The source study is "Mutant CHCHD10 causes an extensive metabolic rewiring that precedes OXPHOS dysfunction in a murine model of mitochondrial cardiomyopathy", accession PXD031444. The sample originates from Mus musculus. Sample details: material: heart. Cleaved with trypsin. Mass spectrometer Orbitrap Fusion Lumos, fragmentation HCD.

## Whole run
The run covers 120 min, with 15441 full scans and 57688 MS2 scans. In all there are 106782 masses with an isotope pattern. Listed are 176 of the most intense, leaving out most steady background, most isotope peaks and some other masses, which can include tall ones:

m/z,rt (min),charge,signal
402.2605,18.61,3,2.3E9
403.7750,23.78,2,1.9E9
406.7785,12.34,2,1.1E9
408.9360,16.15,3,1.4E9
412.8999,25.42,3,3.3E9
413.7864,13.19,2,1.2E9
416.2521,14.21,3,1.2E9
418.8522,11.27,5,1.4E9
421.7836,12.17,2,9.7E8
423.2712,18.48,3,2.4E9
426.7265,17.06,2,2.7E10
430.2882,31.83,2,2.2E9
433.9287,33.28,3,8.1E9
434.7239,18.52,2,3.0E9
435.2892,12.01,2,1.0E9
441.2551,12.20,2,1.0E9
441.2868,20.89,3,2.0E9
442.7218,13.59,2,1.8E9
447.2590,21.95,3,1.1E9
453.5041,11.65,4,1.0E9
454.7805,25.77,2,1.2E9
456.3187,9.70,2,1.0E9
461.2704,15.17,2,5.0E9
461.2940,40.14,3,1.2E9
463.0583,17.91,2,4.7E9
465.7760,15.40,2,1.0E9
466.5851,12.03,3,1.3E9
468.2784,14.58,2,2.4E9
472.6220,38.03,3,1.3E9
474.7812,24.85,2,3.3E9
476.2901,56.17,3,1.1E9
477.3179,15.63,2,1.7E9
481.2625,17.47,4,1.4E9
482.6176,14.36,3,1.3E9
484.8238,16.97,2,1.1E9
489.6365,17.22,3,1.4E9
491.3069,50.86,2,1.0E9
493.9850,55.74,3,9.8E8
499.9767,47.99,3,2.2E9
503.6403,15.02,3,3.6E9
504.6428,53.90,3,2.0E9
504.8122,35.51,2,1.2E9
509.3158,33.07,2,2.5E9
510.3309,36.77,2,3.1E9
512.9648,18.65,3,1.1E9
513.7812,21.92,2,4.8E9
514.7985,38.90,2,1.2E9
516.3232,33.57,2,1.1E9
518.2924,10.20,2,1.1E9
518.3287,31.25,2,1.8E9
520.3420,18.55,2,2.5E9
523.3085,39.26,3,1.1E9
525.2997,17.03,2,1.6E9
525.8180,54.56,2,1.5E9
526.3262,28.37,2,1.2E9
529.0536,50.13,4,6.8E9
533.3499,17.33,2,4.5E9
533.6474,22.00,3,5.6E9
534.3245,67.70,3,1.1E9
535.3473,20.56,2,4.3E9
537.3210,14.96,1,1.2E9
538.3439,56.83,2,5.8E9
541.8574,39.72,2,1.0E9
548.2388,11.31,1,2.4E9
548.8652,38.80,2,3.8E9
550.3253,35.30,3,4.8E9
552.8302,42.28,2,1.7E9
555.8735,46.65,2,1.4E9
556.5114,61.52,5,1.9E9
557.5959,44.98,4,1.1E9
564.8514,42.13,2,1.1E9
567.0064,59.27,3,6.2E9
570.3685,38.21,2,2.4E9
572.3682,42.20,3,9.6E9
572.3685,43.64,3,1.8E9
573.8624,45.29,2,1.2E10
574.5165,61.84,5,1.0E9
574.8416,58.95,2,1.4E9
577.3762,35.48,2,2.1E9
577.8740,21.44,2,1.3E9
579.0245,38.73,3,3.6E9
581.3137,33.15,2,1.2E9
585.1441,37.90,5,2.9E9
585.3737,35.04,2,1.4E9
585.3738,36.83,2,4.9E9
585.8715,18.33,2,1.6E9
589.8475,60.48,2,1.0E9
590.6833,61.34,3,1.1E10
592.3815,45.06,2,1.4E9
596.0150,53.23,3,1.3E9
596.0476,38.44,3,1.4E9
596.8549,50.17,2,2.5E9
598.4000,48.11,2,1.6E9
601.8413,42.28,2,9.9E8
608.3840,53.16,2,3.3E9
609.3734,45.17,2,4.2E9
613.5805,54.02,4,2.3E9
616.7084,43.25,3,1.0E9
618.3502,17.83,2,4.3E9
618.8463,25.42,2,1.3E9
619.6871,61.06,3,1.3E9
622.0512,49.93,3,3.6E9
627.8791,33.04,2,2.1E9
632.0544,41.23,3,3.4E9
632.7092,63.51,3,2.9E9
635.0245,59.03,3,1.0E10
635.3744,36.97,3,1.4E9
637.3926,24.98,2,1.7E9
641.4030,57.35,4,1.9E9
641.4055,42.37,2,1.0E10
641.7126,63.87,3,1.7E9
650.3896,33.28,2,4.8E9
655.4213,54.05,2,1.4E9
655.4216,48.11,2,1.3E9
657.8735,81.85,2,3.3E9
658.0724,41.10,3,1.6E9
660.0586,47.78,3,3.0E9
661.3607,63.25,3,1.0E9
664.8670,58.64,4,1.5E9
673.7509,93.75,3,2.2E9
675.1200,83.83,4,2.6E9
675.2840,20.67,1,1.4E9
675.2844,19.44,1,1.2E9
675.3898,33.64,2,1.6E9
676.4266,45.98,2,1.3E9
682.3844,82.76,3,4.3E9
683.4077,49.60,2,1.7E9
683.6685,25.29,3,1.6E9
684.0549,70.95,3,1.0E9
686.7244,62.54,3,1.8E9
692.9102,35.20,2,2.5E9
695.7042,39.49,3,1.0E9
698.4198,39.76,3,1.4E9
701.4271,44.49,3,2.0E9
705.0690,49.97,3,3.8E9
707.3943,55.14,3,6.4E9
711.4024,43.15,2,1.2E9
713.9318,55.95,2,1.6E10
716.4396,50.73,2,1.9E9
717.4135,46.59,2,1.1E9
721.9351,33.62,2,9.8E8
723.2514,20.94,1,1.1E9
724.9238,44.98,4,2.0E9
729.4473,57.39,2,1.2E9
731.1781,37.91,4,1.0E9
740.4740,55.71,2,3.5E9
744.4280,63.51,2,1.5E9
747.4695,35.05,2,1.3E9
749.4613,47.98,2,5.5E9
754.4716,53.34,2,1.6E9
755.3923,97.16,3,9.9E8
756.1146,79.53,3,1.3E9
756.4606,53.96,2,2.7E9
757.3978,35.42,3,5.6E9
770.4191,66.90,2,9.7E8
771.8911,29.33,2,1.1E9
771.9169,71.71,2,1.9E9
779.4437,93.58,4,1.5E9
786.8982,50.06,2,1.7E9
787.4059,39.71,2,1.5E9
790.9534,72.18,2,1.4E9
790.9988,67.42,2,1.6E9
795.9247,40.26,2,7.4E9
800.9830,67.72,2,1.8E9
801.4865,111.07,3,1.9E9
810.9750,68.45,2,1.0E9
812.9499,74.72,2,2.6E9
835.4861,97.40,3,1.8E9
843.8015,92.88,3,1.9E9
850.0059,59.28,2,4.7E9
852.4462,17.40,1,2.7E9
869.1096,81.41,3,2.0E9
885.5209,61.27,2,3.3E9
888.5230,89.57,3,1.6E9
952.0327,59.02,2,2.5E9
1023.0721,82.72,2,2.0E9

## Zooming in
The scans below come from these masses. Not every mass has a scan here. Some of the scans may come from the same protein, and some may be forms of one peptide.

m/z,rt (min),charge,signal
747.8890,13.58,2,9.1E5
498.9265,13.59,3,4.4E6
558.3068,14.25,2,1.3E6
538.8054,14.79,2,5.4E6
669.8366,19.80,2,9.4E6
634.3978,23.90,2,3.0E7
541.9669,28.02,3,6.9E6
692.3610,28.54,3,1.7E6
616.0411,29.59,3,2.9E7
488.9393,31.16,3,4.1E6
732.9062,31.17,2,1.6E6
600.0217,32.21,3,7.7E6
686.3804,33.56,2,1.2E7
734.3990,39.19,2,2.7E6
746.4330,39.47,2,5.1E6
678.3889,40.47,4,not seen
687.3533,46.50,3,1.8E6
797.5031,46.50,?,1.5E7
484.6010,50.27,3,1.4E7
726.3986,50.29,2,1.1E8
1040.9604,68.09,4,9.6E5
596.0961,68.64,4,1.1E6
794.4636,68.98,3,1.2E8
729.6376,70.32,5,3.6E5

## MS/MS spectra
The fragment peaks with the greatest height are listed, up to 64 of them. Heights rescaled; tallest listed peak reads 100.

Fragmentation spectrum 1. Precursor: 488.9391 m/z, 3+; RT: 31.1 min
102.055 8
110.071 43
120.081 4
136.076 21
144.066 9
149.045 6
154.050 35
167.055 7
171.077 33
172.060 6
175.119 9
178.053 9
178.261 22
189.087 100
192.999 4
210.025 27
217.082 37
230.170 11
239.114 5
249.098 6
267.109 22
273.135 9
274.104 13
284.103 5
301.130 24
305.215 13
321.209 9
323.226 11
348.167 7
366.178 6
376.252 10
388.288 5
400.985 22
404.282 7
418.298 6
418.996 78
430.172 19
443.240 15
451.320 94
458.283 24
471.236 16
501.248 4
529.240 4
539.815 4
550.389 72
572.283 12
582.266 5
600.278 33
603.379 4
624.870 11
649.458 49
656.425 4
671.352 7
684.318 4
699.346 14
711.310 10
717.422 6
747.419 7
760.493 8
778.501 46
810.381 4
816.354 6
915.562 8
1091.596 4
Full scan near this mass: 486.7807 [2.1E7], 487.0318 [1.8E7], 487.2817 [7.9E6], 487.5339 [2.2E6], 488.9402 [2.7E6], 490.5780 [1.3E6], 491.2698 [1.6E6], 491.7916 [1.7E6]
Proposed sequence: SEGLYHEVVK[TMTpro]
Conf.: firm
Other contenders: none
From: Histone-lysine N-methyltransferase Smyd1 (Smyd1, P97443)
Marked peaks: 102.06 (E immonium), 110.07 (H immonium), 136.08 (Y immonium), 189.09 (a(2)), 217.08 (b(2)), 239.11 (HE-CO internal), 249.10 (HE-H2O internal), 267.11 (HE internal), 273.14 (YH-CO internal), 274.10 (b(3)), 301.13 (YH internal), 305.22 (cleaved tag), 348.17 (HEV-H2O internal), 366.18 (HEV internal), 430.17 (YHE internal), 451.32 (y(1)), 458.28 (y(5)++), 471.24 (GLYH internal), 529.24 (YHEV internal), 539.82 (y(6)++), 550.39 (y(2)), 624.87 (y(8)++), 649.46 (y(3)), 760.49 (y(4)-H2O), 778.50 (y(4)), 816.35 (b(7)), 915.56 (y(5))

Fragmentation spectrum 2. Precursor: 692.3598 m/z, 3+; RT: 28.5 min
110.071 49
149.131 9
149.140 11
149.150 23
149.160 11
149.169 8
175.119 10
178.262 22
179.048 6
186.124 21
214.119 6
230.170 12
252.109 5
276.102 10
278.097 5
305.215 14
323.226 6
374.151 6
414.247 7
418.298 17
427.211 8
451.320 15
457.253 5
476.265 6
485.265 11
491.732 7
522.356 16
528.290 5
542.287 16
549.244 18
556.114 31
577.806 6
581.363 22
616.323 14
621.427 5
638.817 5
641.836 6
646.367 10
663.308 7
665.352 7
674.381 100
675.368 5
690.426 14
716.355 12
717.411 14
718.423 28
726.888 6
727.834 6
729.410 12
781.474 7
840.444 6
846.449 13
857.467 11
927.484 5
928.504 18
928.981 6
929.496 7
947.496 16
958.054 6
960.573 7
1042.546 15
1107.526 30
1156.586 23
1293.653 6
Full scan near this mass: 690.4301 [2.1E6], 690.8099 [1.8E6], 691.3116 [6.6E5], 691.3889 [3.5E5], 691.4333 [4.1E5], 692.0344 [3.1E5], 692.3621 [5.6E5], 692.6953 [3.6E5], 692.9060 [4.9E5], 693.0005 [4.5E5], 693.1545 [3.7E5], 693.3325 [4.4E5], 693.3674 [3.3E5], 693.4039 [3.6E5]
Proposed sequence: [TMTpro]-LYHHNNAQLGM[Oxidation]AVMR
Conf.: good
Other contenders: [TMTpro]-LYHHNNAQLGMAVM[Oxidation]R, speculative
Positional isomers that this scan does not fully resolve.
From: Histone-lysine N-methyltransferase Smyd1 (Smyd1, P97443)
Marked peaks (first sequence): 110.07 (H immonium), 175.12 (y(1)), 276.10 (GM[Oxidation]A internal), 305.22 (cleaved tag), 418.30 (b(1)), 476.27 (y(4)), 485.27 (b(5)++), 542.29 (b(6)++), 577.81 (b(7)++), 581.36 (b(2)), 616.32 (y(6)-CH4SO), 641.84 (b(8)++), 690.43 (a(3)), 718.42 (b(3)), 726.89 (b(10)++), 729.41 (y(7)-CH4SO), 857.47 (y(8)-CH4SO), 928.50 (y(9)-CH4SO), 1042.55 (y(10)-CH4SO), 1156.59 (y(11)-CH4SO), 1293.65 (y(12)-CH4SO)

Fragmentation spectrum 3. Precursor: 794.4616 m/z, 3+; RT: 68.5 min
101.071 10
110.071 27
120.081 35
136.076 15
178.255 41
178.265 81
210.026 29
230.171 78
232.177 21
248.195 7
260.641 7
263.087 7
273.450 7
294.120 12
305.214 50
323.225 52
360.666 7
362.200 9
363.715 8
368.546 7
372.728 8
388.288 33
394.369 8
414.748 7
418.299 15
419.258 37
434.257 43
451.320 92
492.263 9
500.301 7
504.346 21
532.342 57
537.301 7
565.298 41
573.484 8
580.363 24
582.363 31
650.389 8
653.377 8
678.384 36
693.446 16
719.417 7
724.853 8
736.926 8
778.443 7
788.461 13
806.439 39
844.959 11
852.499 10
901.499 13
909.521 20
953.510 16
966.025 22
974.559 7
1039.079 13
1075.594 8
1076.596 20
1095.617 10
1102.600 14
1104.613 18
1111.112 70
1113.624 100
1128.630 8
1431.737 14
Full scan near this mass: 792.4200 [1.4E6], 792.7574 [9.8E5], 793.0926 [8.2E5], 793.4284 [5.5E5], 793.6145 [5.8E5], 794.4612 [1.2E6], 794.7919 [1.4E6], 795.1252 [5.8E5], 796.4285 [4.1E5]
Proposed sequence: [TMTpro]-EMIQFSK[TMTpro]DTLEK[TMTpro]
Conf.: firm
Other contenders: none
From: Histone-lysine N-methyltransferase Smyd1 (Smyd1, P97443)
Marked peaks: 101.07 (Q immonium), 120.08 (F immonium), 305.21 (cleaved tag), 434.26 (b(1)), 451.32 (y(1)), 537.30 (a(2)), 565.30 (b(2)), 580.36 (y(2)), 650.39 (a(3)), 678.38 (b(3)), 693.45 (y(3)), 736.93 (b(7)++), 778.44 (a(4)), 788.46 (y(8)++), 806.44 (b(4)), 844.96 (b(9)++), 852.50 (y(9)++), 901.50 (b(10)++), 909.52 (y(5)), 953.51 (b(5)), 966.03 (b(11)++), 974.56 (y(11)++)

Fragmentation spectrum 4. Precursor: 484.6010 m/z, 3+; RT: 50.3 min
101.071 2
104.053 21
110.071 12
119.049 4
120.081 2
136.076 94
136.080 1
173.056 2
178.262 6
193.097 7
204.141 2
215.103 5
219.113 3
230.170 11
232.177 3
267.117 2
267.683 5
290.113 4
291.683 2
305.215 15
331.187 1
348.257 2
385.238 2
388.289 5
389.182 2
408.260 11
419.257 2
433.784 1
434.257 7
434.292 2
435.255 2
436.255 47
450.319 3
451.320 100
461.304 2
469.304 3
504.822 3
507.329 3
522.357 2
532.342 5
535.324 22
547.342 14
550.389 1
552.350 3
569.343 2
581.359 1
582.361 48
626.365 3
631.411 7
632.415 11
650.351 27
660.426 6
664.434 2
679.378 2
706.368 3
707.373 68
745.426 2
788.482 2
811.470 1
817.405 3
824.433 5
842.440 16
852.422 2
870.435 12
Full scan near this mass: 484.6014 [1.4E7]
Proposed sequence: [TMTpro]-MVDGYMK[TMTpro]
Conf.: firm
Other contenders: none
From: Histone-lysine N-methyltransferase Smyd1 (Smyd1, P97443)
Marked peaks: 104.05 (M immonium), 136.08 (Y immonium), 173.06 (DG internal), 215.10 (VD internal), 291.68 (y(2)++), 305.22 (cleaved tag), 408.26 (a(1)), 434.29 (y(1)-NH3), 436.26 (b(1)), 451.32 (y(1)), 507.33 (a(2)), 535.32 (b(2)), 582.36 (y(2)), 650.35 (b(3)), 679.38 (a(4)), 707.37 (b(4)), 745.43 (y(3)), 842.44 (a(5)), 852.42 (b(5)-H2O), 870.44 (b(5))

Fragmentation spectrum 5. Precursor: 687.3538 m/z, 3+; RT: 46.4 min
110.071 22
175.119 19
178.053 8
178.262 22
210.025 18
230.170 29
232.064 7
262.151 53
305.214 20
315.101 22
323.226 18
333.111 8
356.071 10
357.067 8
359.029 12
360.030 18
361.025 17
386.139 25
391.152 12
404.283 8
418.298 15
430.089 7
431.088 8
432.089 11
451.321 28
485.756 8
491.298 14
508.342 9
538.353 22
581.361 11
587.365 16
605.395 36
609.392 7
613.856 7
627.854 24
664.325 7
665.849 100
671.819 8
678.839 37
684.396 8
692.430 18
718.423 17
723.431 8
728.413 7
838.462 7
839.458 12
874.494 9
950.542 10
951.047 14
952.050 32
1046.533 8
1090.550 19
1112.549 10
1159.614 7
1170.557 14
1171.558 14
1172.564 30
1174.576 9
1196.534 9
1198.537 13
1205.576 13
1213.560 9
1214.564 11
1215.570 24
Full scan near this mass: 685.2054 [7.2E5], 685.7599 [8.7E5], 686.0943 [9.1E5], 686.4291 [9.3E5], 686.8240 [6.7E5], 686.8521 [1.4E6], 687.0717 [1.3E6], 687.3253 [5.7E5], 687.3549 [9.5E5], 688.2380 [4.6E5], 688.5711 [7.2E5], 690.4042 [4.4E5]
Against scan 2, this peptide measures about 15.02 Da lighter. Recurring here: that scan's b(1), b(2), b(3) and y(1).
Proposed sequence: [TMTpro]-LYHHN[Deamidated]NAQLGMAVMR
Conf.: fair
Other contenders: none
From: Histone-lysine N-methyltransferase Smyd1 (Smyd1, P97443), if the peptide is right
Marked peaks: 110.07 (H immonium), 175.12 (y(1)), 305.21 (cleaved tag), 418.30 (b(1)), 485.76 (b(5)++), 581.36 (b(2)), 664.33 (y(6)), 671.82 (y(12)++), 718.42 (b(3)), 1090.55 (y(10)), 1205.58 (y(11))

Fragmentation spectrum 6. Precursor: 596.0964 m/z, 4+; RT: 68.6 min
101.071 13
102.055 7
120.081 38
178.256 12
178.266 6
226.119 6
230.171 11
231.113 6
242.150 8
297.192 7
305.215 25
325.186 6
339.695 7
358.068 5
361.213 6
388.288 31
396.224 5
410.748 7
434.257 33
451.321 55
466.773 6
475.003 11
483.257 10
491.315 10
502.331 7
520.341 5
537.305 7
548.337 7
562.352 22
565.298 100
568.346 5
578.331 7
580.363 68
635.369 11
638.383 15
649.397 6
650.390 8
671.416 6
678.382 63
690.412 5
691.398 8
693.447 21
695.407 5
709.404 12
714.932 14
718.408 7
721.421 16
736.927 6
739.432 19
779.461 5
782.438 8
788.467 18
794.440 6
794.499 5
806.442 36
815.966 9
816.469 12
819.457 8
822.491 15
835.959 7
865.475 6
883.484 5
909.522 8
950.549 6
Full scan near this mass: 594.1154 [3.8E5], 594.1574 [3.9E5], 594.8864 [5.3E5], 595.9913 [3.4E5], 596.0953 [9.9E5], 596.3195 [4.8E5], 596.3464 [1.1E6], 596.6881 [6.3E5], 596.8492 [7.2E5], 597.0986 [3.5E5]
The same neutral mass as scan 3, in a different charge state and at about the same time. Shared peaks include scan 3's b(3), b(4), b(7)++, y(1), y(2), y(3), y(5) and y(8)++.
Proposed sequence: [TMTpro]-EMIQFSK[TMTpro]DTLEK[TMTpro]
Conf.: firm
Other contenders: none
From: Histone-lysine N-methyltransferase Smyd1 (Smyd1, P97443)
Marked peaks: 101.07 (Q immonium), 102.06 (E immonium), 120.08 (F immonium), 242.15 (IQ internal), 305.22 (cleaved tag), 434.26 (b(1)), 451.32 (y(1)), 502.33 (SK[TMTpro]-H2O internal), 520.34 (SK[TMTpro] internal), 537.31 (a(2)), 548.34 (K[TMTpro]D internal), 562.35 (y(2)-H2O), 565.30 (b(2)), 580.36 (y(2)), 635.37 (SK[TMTpro]D internal), 650.39 (a(3)), 671.42 (y(6)++), 678.38 (b(3)), 693.45 (y(3)), 714.93 (y(7)++), 736.93 (b(7)++), 779.46 (y(8)-H2O++), 782.44 (FSK[TMTpro]D internal), 788.47 (y(8)++), 794.44 (b(8)++), 794.50 (y(4)), 806.44 (b(4)), 835.96 (b(9)-H2O++), 909.52 (y(5))

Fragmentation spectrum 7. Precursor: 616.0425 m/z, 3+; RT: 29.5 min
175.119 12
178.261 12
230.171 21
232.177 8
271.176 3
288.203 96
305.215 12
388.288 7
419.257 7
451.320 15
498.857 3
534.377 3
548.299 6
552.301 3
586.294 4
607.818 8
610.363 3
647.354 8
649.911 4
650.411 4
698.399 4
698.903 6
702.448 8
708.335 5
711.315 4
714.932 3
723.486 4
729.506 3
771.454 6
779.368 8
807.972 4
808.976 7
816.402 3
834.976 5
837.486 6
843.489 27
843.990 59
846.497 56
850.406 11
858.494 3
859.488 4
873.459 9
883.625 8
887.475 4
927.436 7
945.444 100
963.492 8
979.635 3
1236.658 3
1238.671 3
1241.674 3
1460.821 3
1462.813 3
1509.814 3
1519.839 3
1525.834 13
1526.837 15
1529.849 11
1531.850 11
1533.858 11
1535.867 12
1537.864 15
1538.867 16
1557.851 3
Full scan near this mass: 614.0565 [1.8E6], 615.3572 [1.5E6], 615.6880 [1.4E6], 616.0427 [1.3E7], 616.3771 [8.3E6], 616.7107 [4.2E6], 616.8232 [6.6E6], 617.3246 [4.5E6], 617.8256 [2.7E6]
Proposed sequence: [TMTpro]-NEC[Carbamidomethyl]AAIK[TMTpro]K[TMTpro]
Conf.: good
Other contenders: none
From: Histone-lysine N-methyltransferase Smyd1 (Smyd1, P97443)
Marked peaks: 305.22 (cleaved tag), 419.26 (b(1)), 451.32 (y(1)), 498.86 (y(3)++), 534.38 (y(4)++), 548.30 (b(2)), 610.36 (precursor-NH3+++), 649.91 (y(6)++), 650.41 (y(6)++ M+1), 698.40 (b(7)++), 698.90 (b(7)++ M+1), 708.34 (b(3)), 779.37 (b(4)), 850.41 (b(5)), 883.63 (y(2)), 963.49 (b(6))

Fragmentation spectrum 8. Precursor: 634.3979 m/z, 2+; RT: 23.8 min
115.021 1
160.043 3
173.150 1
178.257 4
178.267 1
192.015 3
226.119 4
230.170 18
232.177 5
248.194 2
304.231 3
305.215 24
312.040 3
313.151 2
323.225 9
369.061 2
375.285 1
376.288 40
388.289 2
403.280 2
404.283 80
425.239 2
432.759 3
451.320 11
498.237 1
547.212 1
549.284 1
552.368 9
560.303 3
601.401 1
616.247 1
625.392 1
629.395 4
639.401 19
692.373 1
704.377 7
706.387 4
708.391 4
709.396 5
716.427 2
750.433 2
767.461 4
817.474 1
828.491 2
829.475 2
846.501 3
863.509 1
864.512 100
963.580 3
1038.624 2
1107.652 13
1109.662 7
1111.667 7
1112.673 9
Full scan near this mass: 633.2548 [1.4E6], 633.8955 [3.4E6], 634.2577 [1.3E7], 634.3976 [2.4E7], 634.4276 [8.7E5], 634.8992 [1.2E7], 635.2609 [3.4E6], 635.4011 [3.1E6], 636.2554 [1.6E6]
Proposed sequence: no confident match

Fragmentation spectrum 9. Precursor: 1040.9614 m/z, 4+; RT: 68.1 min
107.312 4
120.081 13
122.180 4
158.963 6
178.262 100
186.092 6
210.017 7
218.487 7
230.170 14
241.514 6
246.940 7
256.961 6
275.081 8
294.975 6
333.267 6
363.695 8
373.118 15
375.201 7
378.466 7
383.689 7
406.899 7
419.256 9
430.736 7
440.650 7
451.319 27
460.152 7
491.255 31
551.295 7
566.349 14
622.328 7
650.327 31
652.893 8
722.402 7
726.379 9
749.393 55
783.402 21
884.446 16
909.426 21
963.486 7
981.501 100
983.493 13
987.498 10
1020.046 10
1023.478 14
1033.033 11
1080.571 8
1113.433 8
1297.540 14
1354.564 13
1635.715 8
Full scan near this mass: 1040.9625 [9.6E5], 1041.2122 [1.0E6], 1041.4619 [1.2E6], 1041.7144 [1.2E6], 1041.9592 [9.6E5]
Proposed sequence: unassigned

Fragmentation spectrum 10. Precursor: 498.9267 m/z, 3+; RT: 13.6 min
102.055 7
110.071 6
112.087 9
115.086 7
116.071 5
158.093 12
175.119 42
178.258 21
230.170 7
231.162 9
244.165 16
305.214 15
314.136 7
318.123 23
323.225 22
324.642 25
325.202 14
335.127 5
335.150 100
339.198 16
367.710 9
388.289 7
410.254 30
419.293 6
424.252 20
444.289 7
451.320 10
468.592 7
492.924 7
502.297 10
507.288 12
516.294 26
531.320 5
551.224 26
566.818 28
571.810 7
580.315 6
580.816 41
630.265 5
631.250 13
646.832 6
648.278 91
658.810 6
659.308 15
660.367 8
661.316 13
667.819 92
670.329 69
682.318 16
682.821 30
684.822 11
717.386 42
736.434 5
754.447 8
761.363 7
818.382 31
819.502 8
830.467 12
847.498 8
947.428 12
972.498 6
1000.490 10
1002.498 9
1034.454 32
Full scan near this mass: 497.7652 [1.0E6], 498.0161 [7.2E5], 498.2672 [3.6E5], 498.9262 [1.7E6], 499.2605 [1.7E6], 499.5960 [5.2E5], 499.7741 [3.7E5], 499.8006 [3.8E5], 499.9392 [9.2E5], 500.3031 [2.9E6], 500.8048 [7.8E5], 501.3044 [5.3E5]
Proposed sequence: [TMTpro]-RSEGLPSEC[Carbamidomethyl]R
Conf.: firm
Other contenders: none
From: Homeodomain-only protein (Hopx, Q8R1H0)
Marked peaks: 102.06 (E immonium), 112.09 (R-NH3 immonium), 158.09 (y(1)-NH3), 175.12 (y(1)), 231.16 (b(1)++), 305.21 (cleaved tag), 314.14 (PSE internal), 318.12 (y(2)-NH3), 324.64 (y(5)++), 335.15 (y(2)), 339.20 (b(3)++), 367.71 (b(4)++), 424.25 (b(5)++), 492.92 (precursor-H2O+++), 507.29 (b(7)-H2O++), 516.29 (b(7)++), 531.32 (b(2)-NH3), 551.22 (y(4)), 571.81 (b(8)-H2O++), 580.82 (b(8)++), 630.27 (y(5)-H2O), 631.25 (y(5)-NH3), 648.28 (y(5)), 660.37 (b(3)-NH3), 717.39 (b(4)-NH3), 761.36 (y(6)), 818.38 (y(7)), 819.50 (a(5)), 830.47 (b(5)-NH3), 847.50 (b(5)), 947.43 (y(8)), 1034.45 (y(9))

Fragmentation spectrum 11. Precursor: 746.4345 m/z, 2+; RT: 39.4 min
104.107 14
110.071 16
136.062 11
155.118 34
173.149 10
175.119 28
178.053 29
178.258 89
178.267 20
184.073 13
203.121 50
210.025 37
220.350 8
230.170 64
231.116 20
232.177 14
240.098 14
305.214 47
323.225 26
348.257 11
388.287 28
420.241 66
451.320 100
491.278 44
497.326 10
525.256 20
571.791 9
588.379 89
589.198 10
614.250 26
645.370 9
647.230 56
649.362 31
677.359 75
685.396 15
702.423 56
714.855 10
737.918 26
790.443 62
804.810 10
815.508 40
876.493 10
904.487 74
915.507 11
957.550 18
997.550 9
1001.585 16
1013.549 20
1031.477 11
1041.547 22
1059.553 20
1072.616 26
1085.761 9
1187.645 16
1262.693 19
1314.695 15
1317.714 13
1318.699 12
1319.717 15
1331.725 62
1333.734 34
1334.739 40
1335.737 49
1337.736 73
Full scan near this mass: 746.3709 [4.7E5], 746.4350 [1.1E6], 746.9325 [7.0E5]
Proposed sequence: [TMTpro]-DAWLNHK[TMTpro]
Conf.: firm
Other contenders: none
From: Histone-lysine N-methyltransferase Smyd1 (Smyd1, P97443)
Marked peaks: 110.07 (H immonium), 305.21 (cleaved tag), 420.24 (b(1)), 451.32 (y(1)), 491.28 (b(2)), 588.38 (y(2)), 649.36 (a(3)), 677.36 (b(3)), 685.40 (y(3)-NH3), 702.42 (y(3)), 737.92 (precursor-NH3++), 790.44 (b(4)), 815.51 (y(4)), 876.49 (a(5)), 904.49 (b(5)), 1001.59 (y(5)), 1013.55 (a(6)), 1041.55 (b(6)), 1072.62 (y(6))

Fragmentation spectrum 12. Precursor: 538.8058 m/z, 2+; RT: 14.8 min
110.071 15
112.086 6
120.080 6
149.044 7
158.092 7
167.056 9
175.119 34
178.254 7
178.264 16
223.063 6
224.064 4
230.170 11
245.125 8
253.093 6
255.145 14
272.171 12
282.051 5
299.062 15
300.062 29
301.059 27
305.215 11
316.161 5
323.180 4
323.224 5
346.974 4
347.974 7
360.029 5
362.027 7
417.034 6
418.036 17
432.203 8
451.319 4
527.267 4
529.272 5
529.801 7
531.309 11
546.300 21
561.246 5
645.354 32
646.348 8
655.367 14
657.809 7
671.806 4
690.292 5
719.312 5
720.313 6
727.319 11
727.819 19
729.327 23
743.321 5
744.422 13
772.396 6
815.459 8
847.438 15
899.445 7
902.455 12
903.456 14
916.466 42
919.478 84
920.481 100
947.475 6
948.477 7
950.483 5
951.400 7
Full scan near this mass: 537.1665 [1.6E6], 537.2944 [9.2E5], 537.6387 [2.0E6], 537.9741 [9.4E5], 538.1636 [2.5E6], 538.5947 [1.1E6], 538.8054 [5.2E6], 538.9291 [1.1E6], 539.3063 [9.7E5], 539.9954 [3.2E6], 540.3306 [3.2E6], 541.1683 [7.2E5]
Proposed sequence: [TMTpro]-PENVASR
Conf.: firm
Other contenders: none
From: T-complex protein 1 subunit delta (Cct4, P80315)
Marked peaks: 112.09 (R-NH3 immonium), 158.09 (y(1)-NH3), 175.12 (y(1)), 245.13 (y(2)-NH3), 305.22 (cleaved tag), 316.16 (y(3)-NH3), 529.27 (y(5)-NH3), 529.80 (precursor-H2O++), 531.31 (b(2)), 546.30 (y(5)), 645.35 (b(3)), 744.42 (b(4)), 815.46 (b(5))

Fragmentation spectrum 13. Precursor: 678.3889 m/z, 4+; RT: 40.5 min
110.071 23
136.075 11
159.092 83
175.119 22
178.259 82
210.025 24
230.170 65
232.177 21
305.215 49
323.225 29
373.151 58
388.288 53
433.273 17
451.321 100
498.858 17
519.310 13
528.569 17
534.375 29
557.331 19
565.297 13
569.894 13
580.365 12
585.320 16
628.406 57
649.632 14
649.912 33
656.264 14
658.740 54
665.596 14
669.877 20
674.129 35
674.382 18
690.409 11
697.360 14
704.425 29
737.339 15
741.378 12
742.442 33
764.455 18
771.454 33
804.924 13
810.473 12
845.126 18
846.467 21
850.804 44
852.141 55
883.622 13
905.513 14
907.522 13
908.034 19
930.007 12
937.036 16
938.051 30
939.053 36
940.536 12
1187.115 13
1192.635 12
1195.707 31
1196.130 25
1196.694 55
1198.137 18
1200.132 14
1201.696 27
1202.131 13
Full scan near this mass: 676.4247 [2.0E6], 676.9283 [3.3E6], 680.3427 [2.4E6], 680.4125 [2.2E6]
Compared with scan 7, this peptide measures about 864.42 Da heavier. Recurring here: scan 7's y(1), y(2), y(3)++, y(4)++ and y(6)++.
Proposed sequence: DAWLNHK[TMTpro]NEC[Carbamidomethyl]AAIK[TMTpro]K[TMTpro]
Conf.: firm
Other contenders: none
From: Histone-lysine N-methyltransferase Smyd1 (Smyd1, P97443)
Marked peaks: 110.07 (H immonium), 159.09 (W immonium), 305.22 (cleaved tag), 373.15 (b(3)), 451.32 (y(1)), 498.86 (y(3)++), 534.38 (y(4)++), 569.89 (y(5)++), 585.32 (b(7)++), 649.63 (y(14)++++), 649.91 (y(6)++), 658.74 (y(9)+++), 674.13 (precursor-NH3++++), 674.38 (precursor-NH3++++ M+1), 704.43 (y(10)+++), 737.34 (b(6)), 742.44 (y(11)+++), 771.45 (y(8)++), 883.62 (y(2))

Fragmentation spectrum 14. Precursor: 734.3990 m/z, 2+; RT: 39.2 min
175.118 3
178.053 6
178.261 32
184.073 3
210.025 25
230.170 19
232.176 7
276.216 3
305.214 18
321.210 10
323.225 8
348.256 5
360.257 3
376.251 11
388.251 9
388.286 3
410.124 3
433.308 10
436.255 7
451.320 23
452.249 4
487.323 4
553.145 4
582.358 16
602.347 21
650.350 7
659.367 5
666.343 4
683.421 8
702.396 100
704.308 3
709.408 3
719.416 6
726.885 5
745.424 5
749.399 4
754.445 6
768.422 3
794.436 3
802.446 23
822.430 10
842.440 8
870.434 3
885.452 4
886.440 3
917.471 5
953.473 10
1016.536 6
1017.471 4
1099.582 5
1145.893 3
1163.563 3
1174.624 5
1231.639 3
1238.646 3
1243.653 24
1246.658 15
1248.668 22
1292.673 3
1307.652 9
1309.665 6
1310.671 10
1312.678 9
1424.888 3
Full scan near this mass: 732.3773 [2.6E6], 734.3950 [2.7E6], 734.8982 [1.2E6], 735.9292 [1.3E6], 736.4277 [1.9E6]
Against scan 4, the neutral mass is about 16.00 Da heavier. Recurring here: that scan's y(1), y(2) and y(3). Moved by the same mass: scan 4's b(1) to 452.25, b(3) to 666.34, b(5) to 886.44.
Proposed sequence: [TMTpro]-M[Oxidation]VDGYMK[TMTpro]
Conf.: good
Other contenders: none
From: Histone-lysine N-methyltransferase Smyd1 (Smyd1, P97443)
Marked peaks: 305.21 (cleaved tag), 433.31 (y(1)-H2O), 451.32 (y(1)), 452.25 (b(1)), 487.32 (b(2)-CH4SO), 582.36 (y(2)), 602.35 (b(3)-CH4SO), 659.37 (b(4)-CH4SO), 666.34 (b(3)), 702.40 (precursor-CH4SO++), 745.42 (y(3)), 802.45 (y(4)), 822.43 (b(5)-CH4SO), 886.44 (b(5)), 917.47 (y(5)), 953.47 (b(6)-CH4SO), 1016.54 (y(6)), 1017.47 (b(6))

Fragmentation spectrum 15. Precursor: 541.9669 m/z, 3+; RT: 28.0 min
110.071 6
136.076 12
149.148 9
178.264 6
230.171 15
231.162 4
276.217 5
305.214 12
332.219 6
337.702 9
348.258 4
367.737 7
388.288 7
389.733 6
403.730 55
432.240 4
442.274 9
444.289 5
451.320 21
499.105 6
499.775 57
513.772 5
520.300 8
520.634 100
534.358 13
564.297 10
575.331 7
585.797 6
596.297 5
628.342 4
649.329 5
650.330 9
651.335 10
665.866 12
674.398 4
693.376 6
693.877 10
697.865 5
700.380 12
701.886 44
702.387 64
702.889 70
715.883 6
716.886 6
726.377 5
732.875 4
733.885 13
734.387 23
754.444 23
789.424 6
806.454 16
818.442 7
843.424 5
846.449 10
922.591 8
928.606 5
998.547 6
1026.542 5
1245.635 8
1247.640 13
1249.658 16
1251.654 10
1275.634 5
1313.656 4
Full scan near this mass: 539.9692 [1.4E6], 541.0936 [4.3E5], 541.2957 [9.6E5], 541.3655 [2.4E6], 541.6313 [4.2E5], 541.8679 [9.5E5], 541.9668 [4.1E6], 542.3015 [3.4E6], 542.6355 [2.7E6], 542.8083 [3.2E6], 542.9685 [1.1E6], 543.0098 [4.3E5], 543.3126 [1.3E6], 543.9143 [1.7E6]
Proposed sequence: [TMTpro]-RMVDGYM[Oxidation]K[TMTpro]
Conf.: firm
Other contenders: none
From: Histone-lysine N-methyltransferase Smyd1 (Smyd1, P97443)
Marked peaks: 136.08 (Y immonium), 231.16 (b(1)++), 305.21 (cleaved tag), 337.70 (b(3)-NH3++), 403.73 (b(4)++), 432.24 (b(5)++), 451.32 (y(1)), 513.77 (b(6)++), 520.63 (precursor-CH4SO+++), 534.36 (y(2)-CH4SO), 575.33 (b(2)-NH3), 674.40 (b(3)-NH3), 754.44 (y(4)-CH4SO), 789.42 (b(4)-NH3), 806.45 (b(4)), 818.44 (y(4)), 846.45 (b(5)-NH3), 998.55 (a(6)), 1026.54 (b(6))

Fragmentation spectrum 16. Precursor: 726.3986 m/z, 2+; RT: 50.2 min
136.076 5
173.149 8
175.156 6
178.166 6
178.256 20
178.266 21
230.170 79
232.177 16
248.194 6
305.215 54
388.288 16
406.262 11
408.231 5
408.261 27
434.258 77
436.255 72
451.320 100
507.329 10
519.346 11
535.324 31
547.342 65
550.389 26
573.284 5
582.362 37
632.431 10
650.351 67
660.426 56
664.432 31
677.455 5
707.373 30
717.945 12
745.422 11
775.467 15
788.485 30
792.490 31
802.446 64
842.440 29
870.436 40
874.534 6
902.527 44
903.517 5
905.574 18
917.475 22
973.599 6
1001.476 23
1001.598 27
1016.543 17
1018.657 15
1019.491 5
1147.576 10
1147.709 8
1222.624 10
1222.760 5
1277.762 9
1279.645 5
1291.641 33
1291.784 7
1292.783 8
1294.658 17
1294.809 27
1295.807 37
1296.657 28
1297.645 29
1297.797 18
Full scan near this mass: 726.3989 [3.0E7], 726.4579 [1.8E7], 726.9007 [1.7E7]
Same neutral mass as scan 4, in a different charge state and at about the same time. The peaks in common include scan 4's b(1), b(2), b(3), b(4), b(5), y(1), y(2) and y(3).
Proposed sequence: [TMTpro]-MVDGYMK[TMTpro]
Conf.: firm
Other contenders: none
From: Histone-lysine N-methyltransferase Smyd1 (Smyd1, P97443)
Marked peaks: 136.08 (Y immonium), 305.22 (cleaved tag), 408.26 (a(1)), 436.26 (b(1)), 451.32 (y(1)), 507.33 (a(2)), 535.32 (b(2)), 582.36 (y(2)), 650.35 (b(3)), 707.37 (b(4)), 745.42 (y(3)), 802.45 (y(4)), 842.44 (a(5)), 870.44 (b(5)), 917.48 (y(5)), 1001.48 (b(6)), 1016.54 (y(6))
Further peaks fit a co-eluting peptide: [TMTpro]-ELIQNVK[TMTpro]/2 at m/z 726.46, with 547.34 (b(2)), 550.39 (y(2)), 660.43 (b(3)), 664.43 (y(3)), 788.49 (b(4)), 792.49 (y(4)), 902.53 (b(5)), 905.57 (y(5)), 1001.60 (b(6)), 1018.66 (y(6))

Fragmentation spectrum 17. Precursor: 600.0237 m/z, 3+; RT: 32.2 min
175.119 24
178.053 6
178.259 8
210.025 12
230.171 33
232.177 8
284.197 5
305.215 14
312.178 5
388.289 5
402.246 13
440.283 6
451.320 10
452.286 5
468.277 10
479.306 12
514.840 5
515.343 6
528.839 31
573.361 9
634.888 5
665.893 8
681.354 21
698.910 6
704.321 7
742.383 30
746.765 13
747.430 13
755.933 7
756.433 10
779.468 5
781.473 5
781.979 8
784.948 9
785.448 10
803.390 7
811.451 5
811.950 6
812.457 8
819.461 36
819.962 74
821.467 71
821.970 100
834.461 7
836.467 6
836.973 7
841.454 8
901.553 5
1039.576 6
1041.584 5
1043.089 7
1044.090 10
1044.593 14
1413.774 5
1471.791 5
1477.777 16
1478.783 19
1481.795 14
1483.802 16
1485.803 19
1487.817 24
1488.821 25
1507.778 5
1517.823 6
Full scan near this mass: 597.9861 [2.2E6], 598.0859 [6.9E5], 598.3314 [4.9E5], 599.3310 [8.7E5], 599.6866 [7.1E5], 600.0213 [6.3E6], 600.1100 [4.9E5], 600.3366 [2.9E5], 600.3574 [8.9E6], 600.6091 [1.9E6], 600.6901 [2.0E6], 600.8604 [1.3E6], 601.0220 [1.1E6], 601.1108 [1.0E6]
Proposed sequence: [TMTpro]-YGK[TMTpro]VPNENIR
Conf.: firm
Other contenders: none
From: Histone-lysine N-methyltransferase Smyd1 (Smyd1, P97443)
Marked peaks: 175.12 (y(1)), 305.22 (cleaved tag), 402.25 (y(3)), 440.28 (a(1)), 468.28 (b(1)), 479.31 (b(3)++), 528.84 (b(4)++), 665.89 (y(9)++), 698.91 (b(7)++), 742.38 (y(6)), 755.93 (b(8)++), 756.43 (b(8)++ M+1), 841.45 (y(7))

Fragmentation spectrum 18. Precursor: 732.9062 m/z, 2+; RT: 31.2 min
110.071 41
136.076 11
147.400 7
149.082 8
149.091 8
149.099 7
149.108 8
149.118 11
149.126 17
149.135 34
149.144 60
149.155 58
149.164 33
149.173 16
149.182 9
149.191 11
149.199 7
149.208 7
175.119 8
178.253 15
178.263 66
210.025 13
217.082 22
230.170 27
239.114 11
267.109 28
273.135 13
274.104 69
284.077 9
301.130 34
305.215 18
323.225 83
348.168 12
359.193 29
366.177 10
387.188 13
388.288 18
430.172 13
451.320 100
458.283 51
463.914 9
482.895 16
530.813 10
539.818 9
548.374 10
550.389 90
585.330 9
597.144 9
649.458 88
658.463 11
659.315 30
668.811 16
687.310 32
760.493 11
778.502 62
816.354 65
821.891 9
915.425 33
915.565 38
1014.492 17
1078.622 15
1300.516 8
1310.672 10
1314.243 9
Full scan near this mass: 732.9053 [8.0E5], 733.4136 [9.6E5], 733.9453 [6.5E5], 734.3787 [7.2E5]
Same neutral mass as scan 1, in a different charge state and at about the same time. The peaks in common include scan 1's b(7), y(1), y(2), y(3), y(4), y(5), y(5)++ and y(6)++.
Proposed sequence: SEGLYHEVVK[TMTpro]
Conf.: firm
Other contenders: none
From: Histone-lysine N-methyltransferase Smyd1 (Smyd1, P97443)
Marked peaks: 110.07 (H immonium), 136.08 (Y immonium), 217.08 (b(2)), 239.11 (HE-CO internal), 267.11 (HE internal), 273.14 (YH-CO internal), 274.10 (b(3)), 301.13 (YH internal), 305.22 (cleaved tag), 348.17 (HEV-H2O internal), 359.19 (a(4)), 366.18 (HEV internal), 387.19 (b(4)), 430.17 (YHE internal), 451.32 (y(1)), 458.28 (y(5)++), 530.81 (y(6)-H2O++), 539.82 (y(6)++), 550.39 (y(2)), 649.46 (y(3)), 659.32 (a(6)), 687.31 (b(6)), 760.49 (y(4)-H2O), 778.50 (y(4)), 816.35 (b(7)), 915.43 (b(8)), 915.57 (y(5)), 1014.49 (b(9)), 1078.62 (y(6))

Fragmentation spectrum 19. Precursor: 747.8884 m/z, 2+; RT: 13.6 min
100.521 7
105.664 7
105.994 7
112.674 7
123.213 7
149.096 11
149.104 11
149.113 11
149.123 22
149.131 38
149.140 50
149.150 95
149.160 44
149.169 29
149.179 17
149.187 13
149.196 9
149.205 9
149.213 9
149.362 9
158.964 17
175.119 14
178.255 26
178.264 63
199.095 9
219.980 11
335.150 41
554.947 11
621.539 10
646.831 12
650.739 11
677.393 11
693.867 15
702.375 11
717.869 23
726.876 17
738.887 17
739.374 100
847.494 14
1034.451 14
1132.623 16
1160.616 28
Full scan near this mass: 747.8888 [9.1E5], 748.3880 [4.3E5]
Same neutral mass as scan 10, at another charge and at about the same time. The peaks in common include that scan's b(5), y(1), y(2) and y(9).
Proposed sequence: [TMTpro]-RSEGLPSEC[Carbamidomethyl]R
Conf.: firm
Other contenders: none
From: Homeodomain-only protein (Hopx, Q8R1H0)
Marked peaks: 175.12 (y(1)), 335.15 (y(2)), 677.39 (b(3)), 738.89 (precursor-H2O++), 739.37 (precursor-NH3++), 847.49 (b(5)), 1034.45 (y(9)), 1132.62 (a(8)), 1160.62 (b(8))

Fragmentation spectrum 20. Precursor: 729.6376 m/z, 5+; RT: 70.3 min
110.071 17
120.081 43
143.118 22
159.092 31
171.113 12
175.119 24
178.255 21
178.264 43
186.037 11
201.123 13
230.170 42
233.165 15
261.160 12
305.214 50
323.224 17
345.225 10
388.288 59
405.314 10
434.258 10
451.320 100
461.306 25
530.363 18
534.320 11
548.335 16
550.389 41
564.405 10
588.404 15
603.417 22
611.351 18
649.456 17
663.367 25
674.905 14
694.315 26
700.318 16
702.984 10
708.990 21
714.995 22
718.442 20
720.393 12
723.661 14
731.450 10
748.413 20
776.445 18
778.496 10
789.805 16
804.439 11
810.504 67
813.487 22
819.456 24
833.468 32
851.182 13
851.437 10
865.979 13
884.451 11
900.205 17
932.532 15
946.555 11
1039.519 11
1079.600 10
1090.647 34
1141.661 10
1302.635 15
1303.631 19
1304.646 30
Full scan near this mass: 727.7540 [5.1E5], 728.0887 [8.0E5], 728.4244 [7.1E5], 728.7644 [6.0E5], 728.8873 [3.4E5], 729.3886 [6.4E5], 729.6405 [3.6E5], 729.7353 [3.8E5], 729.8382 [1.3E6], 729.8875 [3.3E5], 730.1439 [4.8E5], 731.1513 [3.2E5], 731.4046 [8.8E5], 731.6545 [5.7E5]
Proposed sequence: GLK[TMTpro]DDLFLAAK[TMTpro]EDPK[TMTpro]PSQEVVK[TMTpro]
Conf.: firm
Other contenders: none
From: Histone-lysine N-methyltransferase Smyd1 (Smyd1, P97443)
Marked peaks: 120.08 (F immonium), 143.12 (a(2)), 171.11 (b(2)), 305.21 (cleaved tag), 451.32 (y(1)), 550.39 (y(2)), 603.42 (b(3)), 649.46 (y(3)), 663.37 (K[TMTpro]DD internal), 718.44 (b(4)), 748.41 (AK[TMTpro]ED internal), 776.45 (LK[TMTpro]DD internal), 778.50 (y(4)), 789.81 (y(13)+++), 810.50 (y(9)++), 813.49 (y(14)+++), 833.47 (b(5)), 851.18 (y(15)+++), 900.21 (y(16)+++), 932.53 (y(11)++), 946.56 (b(6)), 1090.65 (y(7))

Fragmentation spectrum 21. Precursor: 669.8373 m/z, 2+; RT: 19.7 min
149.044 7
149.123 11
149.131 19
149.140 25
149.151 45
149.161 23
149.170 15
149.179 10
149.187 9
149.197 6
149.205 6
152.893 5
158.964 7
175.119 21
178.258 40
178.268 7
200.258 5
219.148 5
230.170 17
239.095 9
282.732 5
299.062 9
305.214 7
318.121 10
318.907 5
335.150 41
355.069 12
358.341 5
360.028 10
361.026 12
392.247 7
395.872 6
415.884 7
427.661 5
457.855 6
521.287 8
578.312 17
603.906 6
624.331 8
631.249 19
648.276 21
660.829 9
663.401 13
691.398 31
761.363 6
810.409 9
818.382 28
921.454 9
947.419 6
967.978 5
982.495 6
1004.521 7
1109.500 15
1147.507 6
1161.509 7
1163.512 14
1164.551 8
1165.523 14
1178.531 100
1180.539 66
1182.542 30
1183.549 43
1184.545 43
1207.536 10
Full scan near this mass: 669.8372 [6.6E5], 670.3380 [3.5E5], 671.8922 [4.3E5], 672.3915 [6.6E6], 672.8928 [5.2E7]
Compared with scan 10, this peptide measures about 156.10 Da lighter. Recurring here: that scan's y(1), y(2), y(5), y(6), y(7) and y(8). Shifted by that mass: that scan's b(5) to 691.40 (b(4) here).
Proposed sequence: [TMTpro]-SEGLPSEC[Carbamidomethyl]R
Conf.: firm
Other contenders: none
From: Homeodomain-only protein (Hopx, Q8R1H0)
Marked peaks: 175.12 (y(1)), 305.21 (cleaved tag), 318.12 (y(2)-NH3), 335.15 (y(2)), 392.25 (b(1)), 521.29 (b(2)), 578.31 (b(3)), 631.25 (y(5)-NH3), 648.28 (y(5)), 660.83 (precursor-H2O++), 663.40 (a(4)), 691.40 (b(4)), 761.36 (y(6)), 818.38 (y(7)), 947.42 (y(8)), 1004.52 (b(7)), 1164.55 (b(8))

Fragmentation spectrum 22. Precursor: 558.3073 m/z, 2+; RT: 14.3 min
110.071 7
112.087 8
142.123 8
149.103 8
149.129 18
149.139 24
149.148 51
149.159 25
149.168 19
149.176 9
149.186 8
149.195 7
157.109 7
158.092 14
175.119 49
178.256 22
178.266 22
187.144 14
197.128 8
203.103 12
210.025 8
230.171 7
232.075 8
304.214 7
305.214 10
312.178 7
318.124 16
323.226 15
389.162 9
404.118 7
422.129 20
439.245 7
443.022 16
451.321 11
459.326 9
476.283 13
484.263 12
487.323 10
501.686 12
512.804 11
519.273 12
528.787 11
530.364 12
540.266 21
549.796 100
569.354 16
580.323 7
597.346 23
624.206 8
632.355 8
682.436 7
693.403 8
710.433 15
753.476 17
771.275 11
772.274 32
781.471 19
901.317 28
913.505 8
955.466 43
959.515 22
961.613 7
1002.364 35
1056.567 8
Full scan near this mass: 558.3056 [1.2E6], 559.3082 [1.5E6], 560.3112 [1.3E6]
Proposed sequence: RGGNVILAC[Carbamidomethyl]R
Conf.: firm
Other contenders: none
From: Retinol dehydrogenase 13 (Rdh13, Q8CEE7)
Marked peaks: 112.09 (R-NH3 immonium), 157.11 (y(1)-H2O), 158.09 (y(1)-NH3), 175.12 (y(1)), 318.12 (y(2)-NH3), 389.16 (y(3)-NH3), 484.26 (b(5)), 519.27 (y(4)), 549.80 (precursor-NH3++), 569.35 (a(6)), 580.32 (b(6)-NH3), 597.35 (b(6)), 632.36 (y(5)), 682.44 (a(7)), 693.40 (b(7)-NH3), 710.43 (b(7)), 753.48 (a(8)), 781.47 (b(8)), 959.52 (y(9))

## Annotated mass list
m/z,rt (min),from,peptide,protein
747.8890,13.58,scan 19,[TMTpro]-RSEGLPSEC[Carbamidomethyl]R,Hopx
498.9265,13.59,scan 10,[TMTpro]-RSEGLPSEC[Carbamidomethyl]R,Hopx
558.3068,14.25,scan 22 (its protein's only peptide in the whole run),RGGNVILAC[Carbamidomethyl]R,Rdh13 (rests on one peptide)
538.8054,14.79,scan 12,[TMTpro]-PENVASR,Cct4
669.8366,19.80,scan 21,[TMTpro]-SEGLPSEC[Carbamidomethyl]R,Hopx
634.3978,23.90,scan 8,not assigned,-
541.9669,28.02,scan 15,[TMTpro]-RMVDGYM[Oxidation]K[TMTpro],Smyd1
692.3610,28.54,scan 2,[TMTpro]-LYHHNNAQLGM[Oxidation]AVMR (site uncertain),Smyd1
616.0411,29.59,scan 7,[TMTpro]-NEC[Carbamidomethyl]AAIK[TMTpro]K[TMTpro],Smyd1
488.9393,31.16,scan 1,SEGLYHEVVK[TMTpro],Smyd1
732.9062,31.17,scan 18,SEGLYHEVVK[TMTpro],Smyd1
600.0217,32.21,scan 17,[TMTpro]-YGK[TMTpro]VPNENIR,Smyd1
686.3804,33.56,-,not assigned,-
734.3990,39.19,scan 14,[TMTpro]-M[Oxidation]VDGYMK[TMTpro],Smyd1
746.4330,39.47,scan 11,[TMTpro]-DAWLNHK[TMTpro],Smyd1
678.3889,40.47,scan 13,DAWLNHK[TMTpro]NEC[Carbamidomethyl]AAIK[TMTpro]K[TMTpro],Smyd1
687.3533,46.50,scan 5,[TMTpro]-LYHHN[Deamidated]NAQLGMAVMR (uncertain),"Smyd1, if the peptide is right"
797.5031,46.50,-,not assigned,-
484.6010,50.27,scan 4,[TMTpro]-MVDGYMK[TMTpro],Smyd1
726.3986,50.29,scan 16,[TMTpro]-MVDGYMK[TMTpro],Smyd1
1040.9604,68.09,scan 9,not assigned,-
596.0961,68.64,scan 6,[TMTpro]-EMIQFSK[TMTpro]DTLEK[TMTpro],Smyd1
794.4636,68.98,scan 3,[TMTpro]-EMIQFSK[TMTpro]DTLEK[TMTpro],Smyd1
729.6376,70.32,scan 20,GLK[TMTpro]DDLFLAAK[TMTpro]EDPK[TMTpro]PSQEVVK[TMTpro],Smyd1

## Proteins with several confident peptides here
- Scans 1, 2, 3, 4, 6, 7, 11, 13, 14, 15, 16, 17, 18 and 20: 10 peptides of Histone-lysine N-methyltransferase Smyd1 (Smyd1, P97443). These scans cover residues 81-105, 282-315, 321-330 and 376-398 of its 490 residues. Scan 5 may belong here too.
- Scans 10, 19 and 21: 2 peptides of Homeodomain-only protein (Hopx, Q8R1H0). These scans cover residues 60-69 of its 73 residues.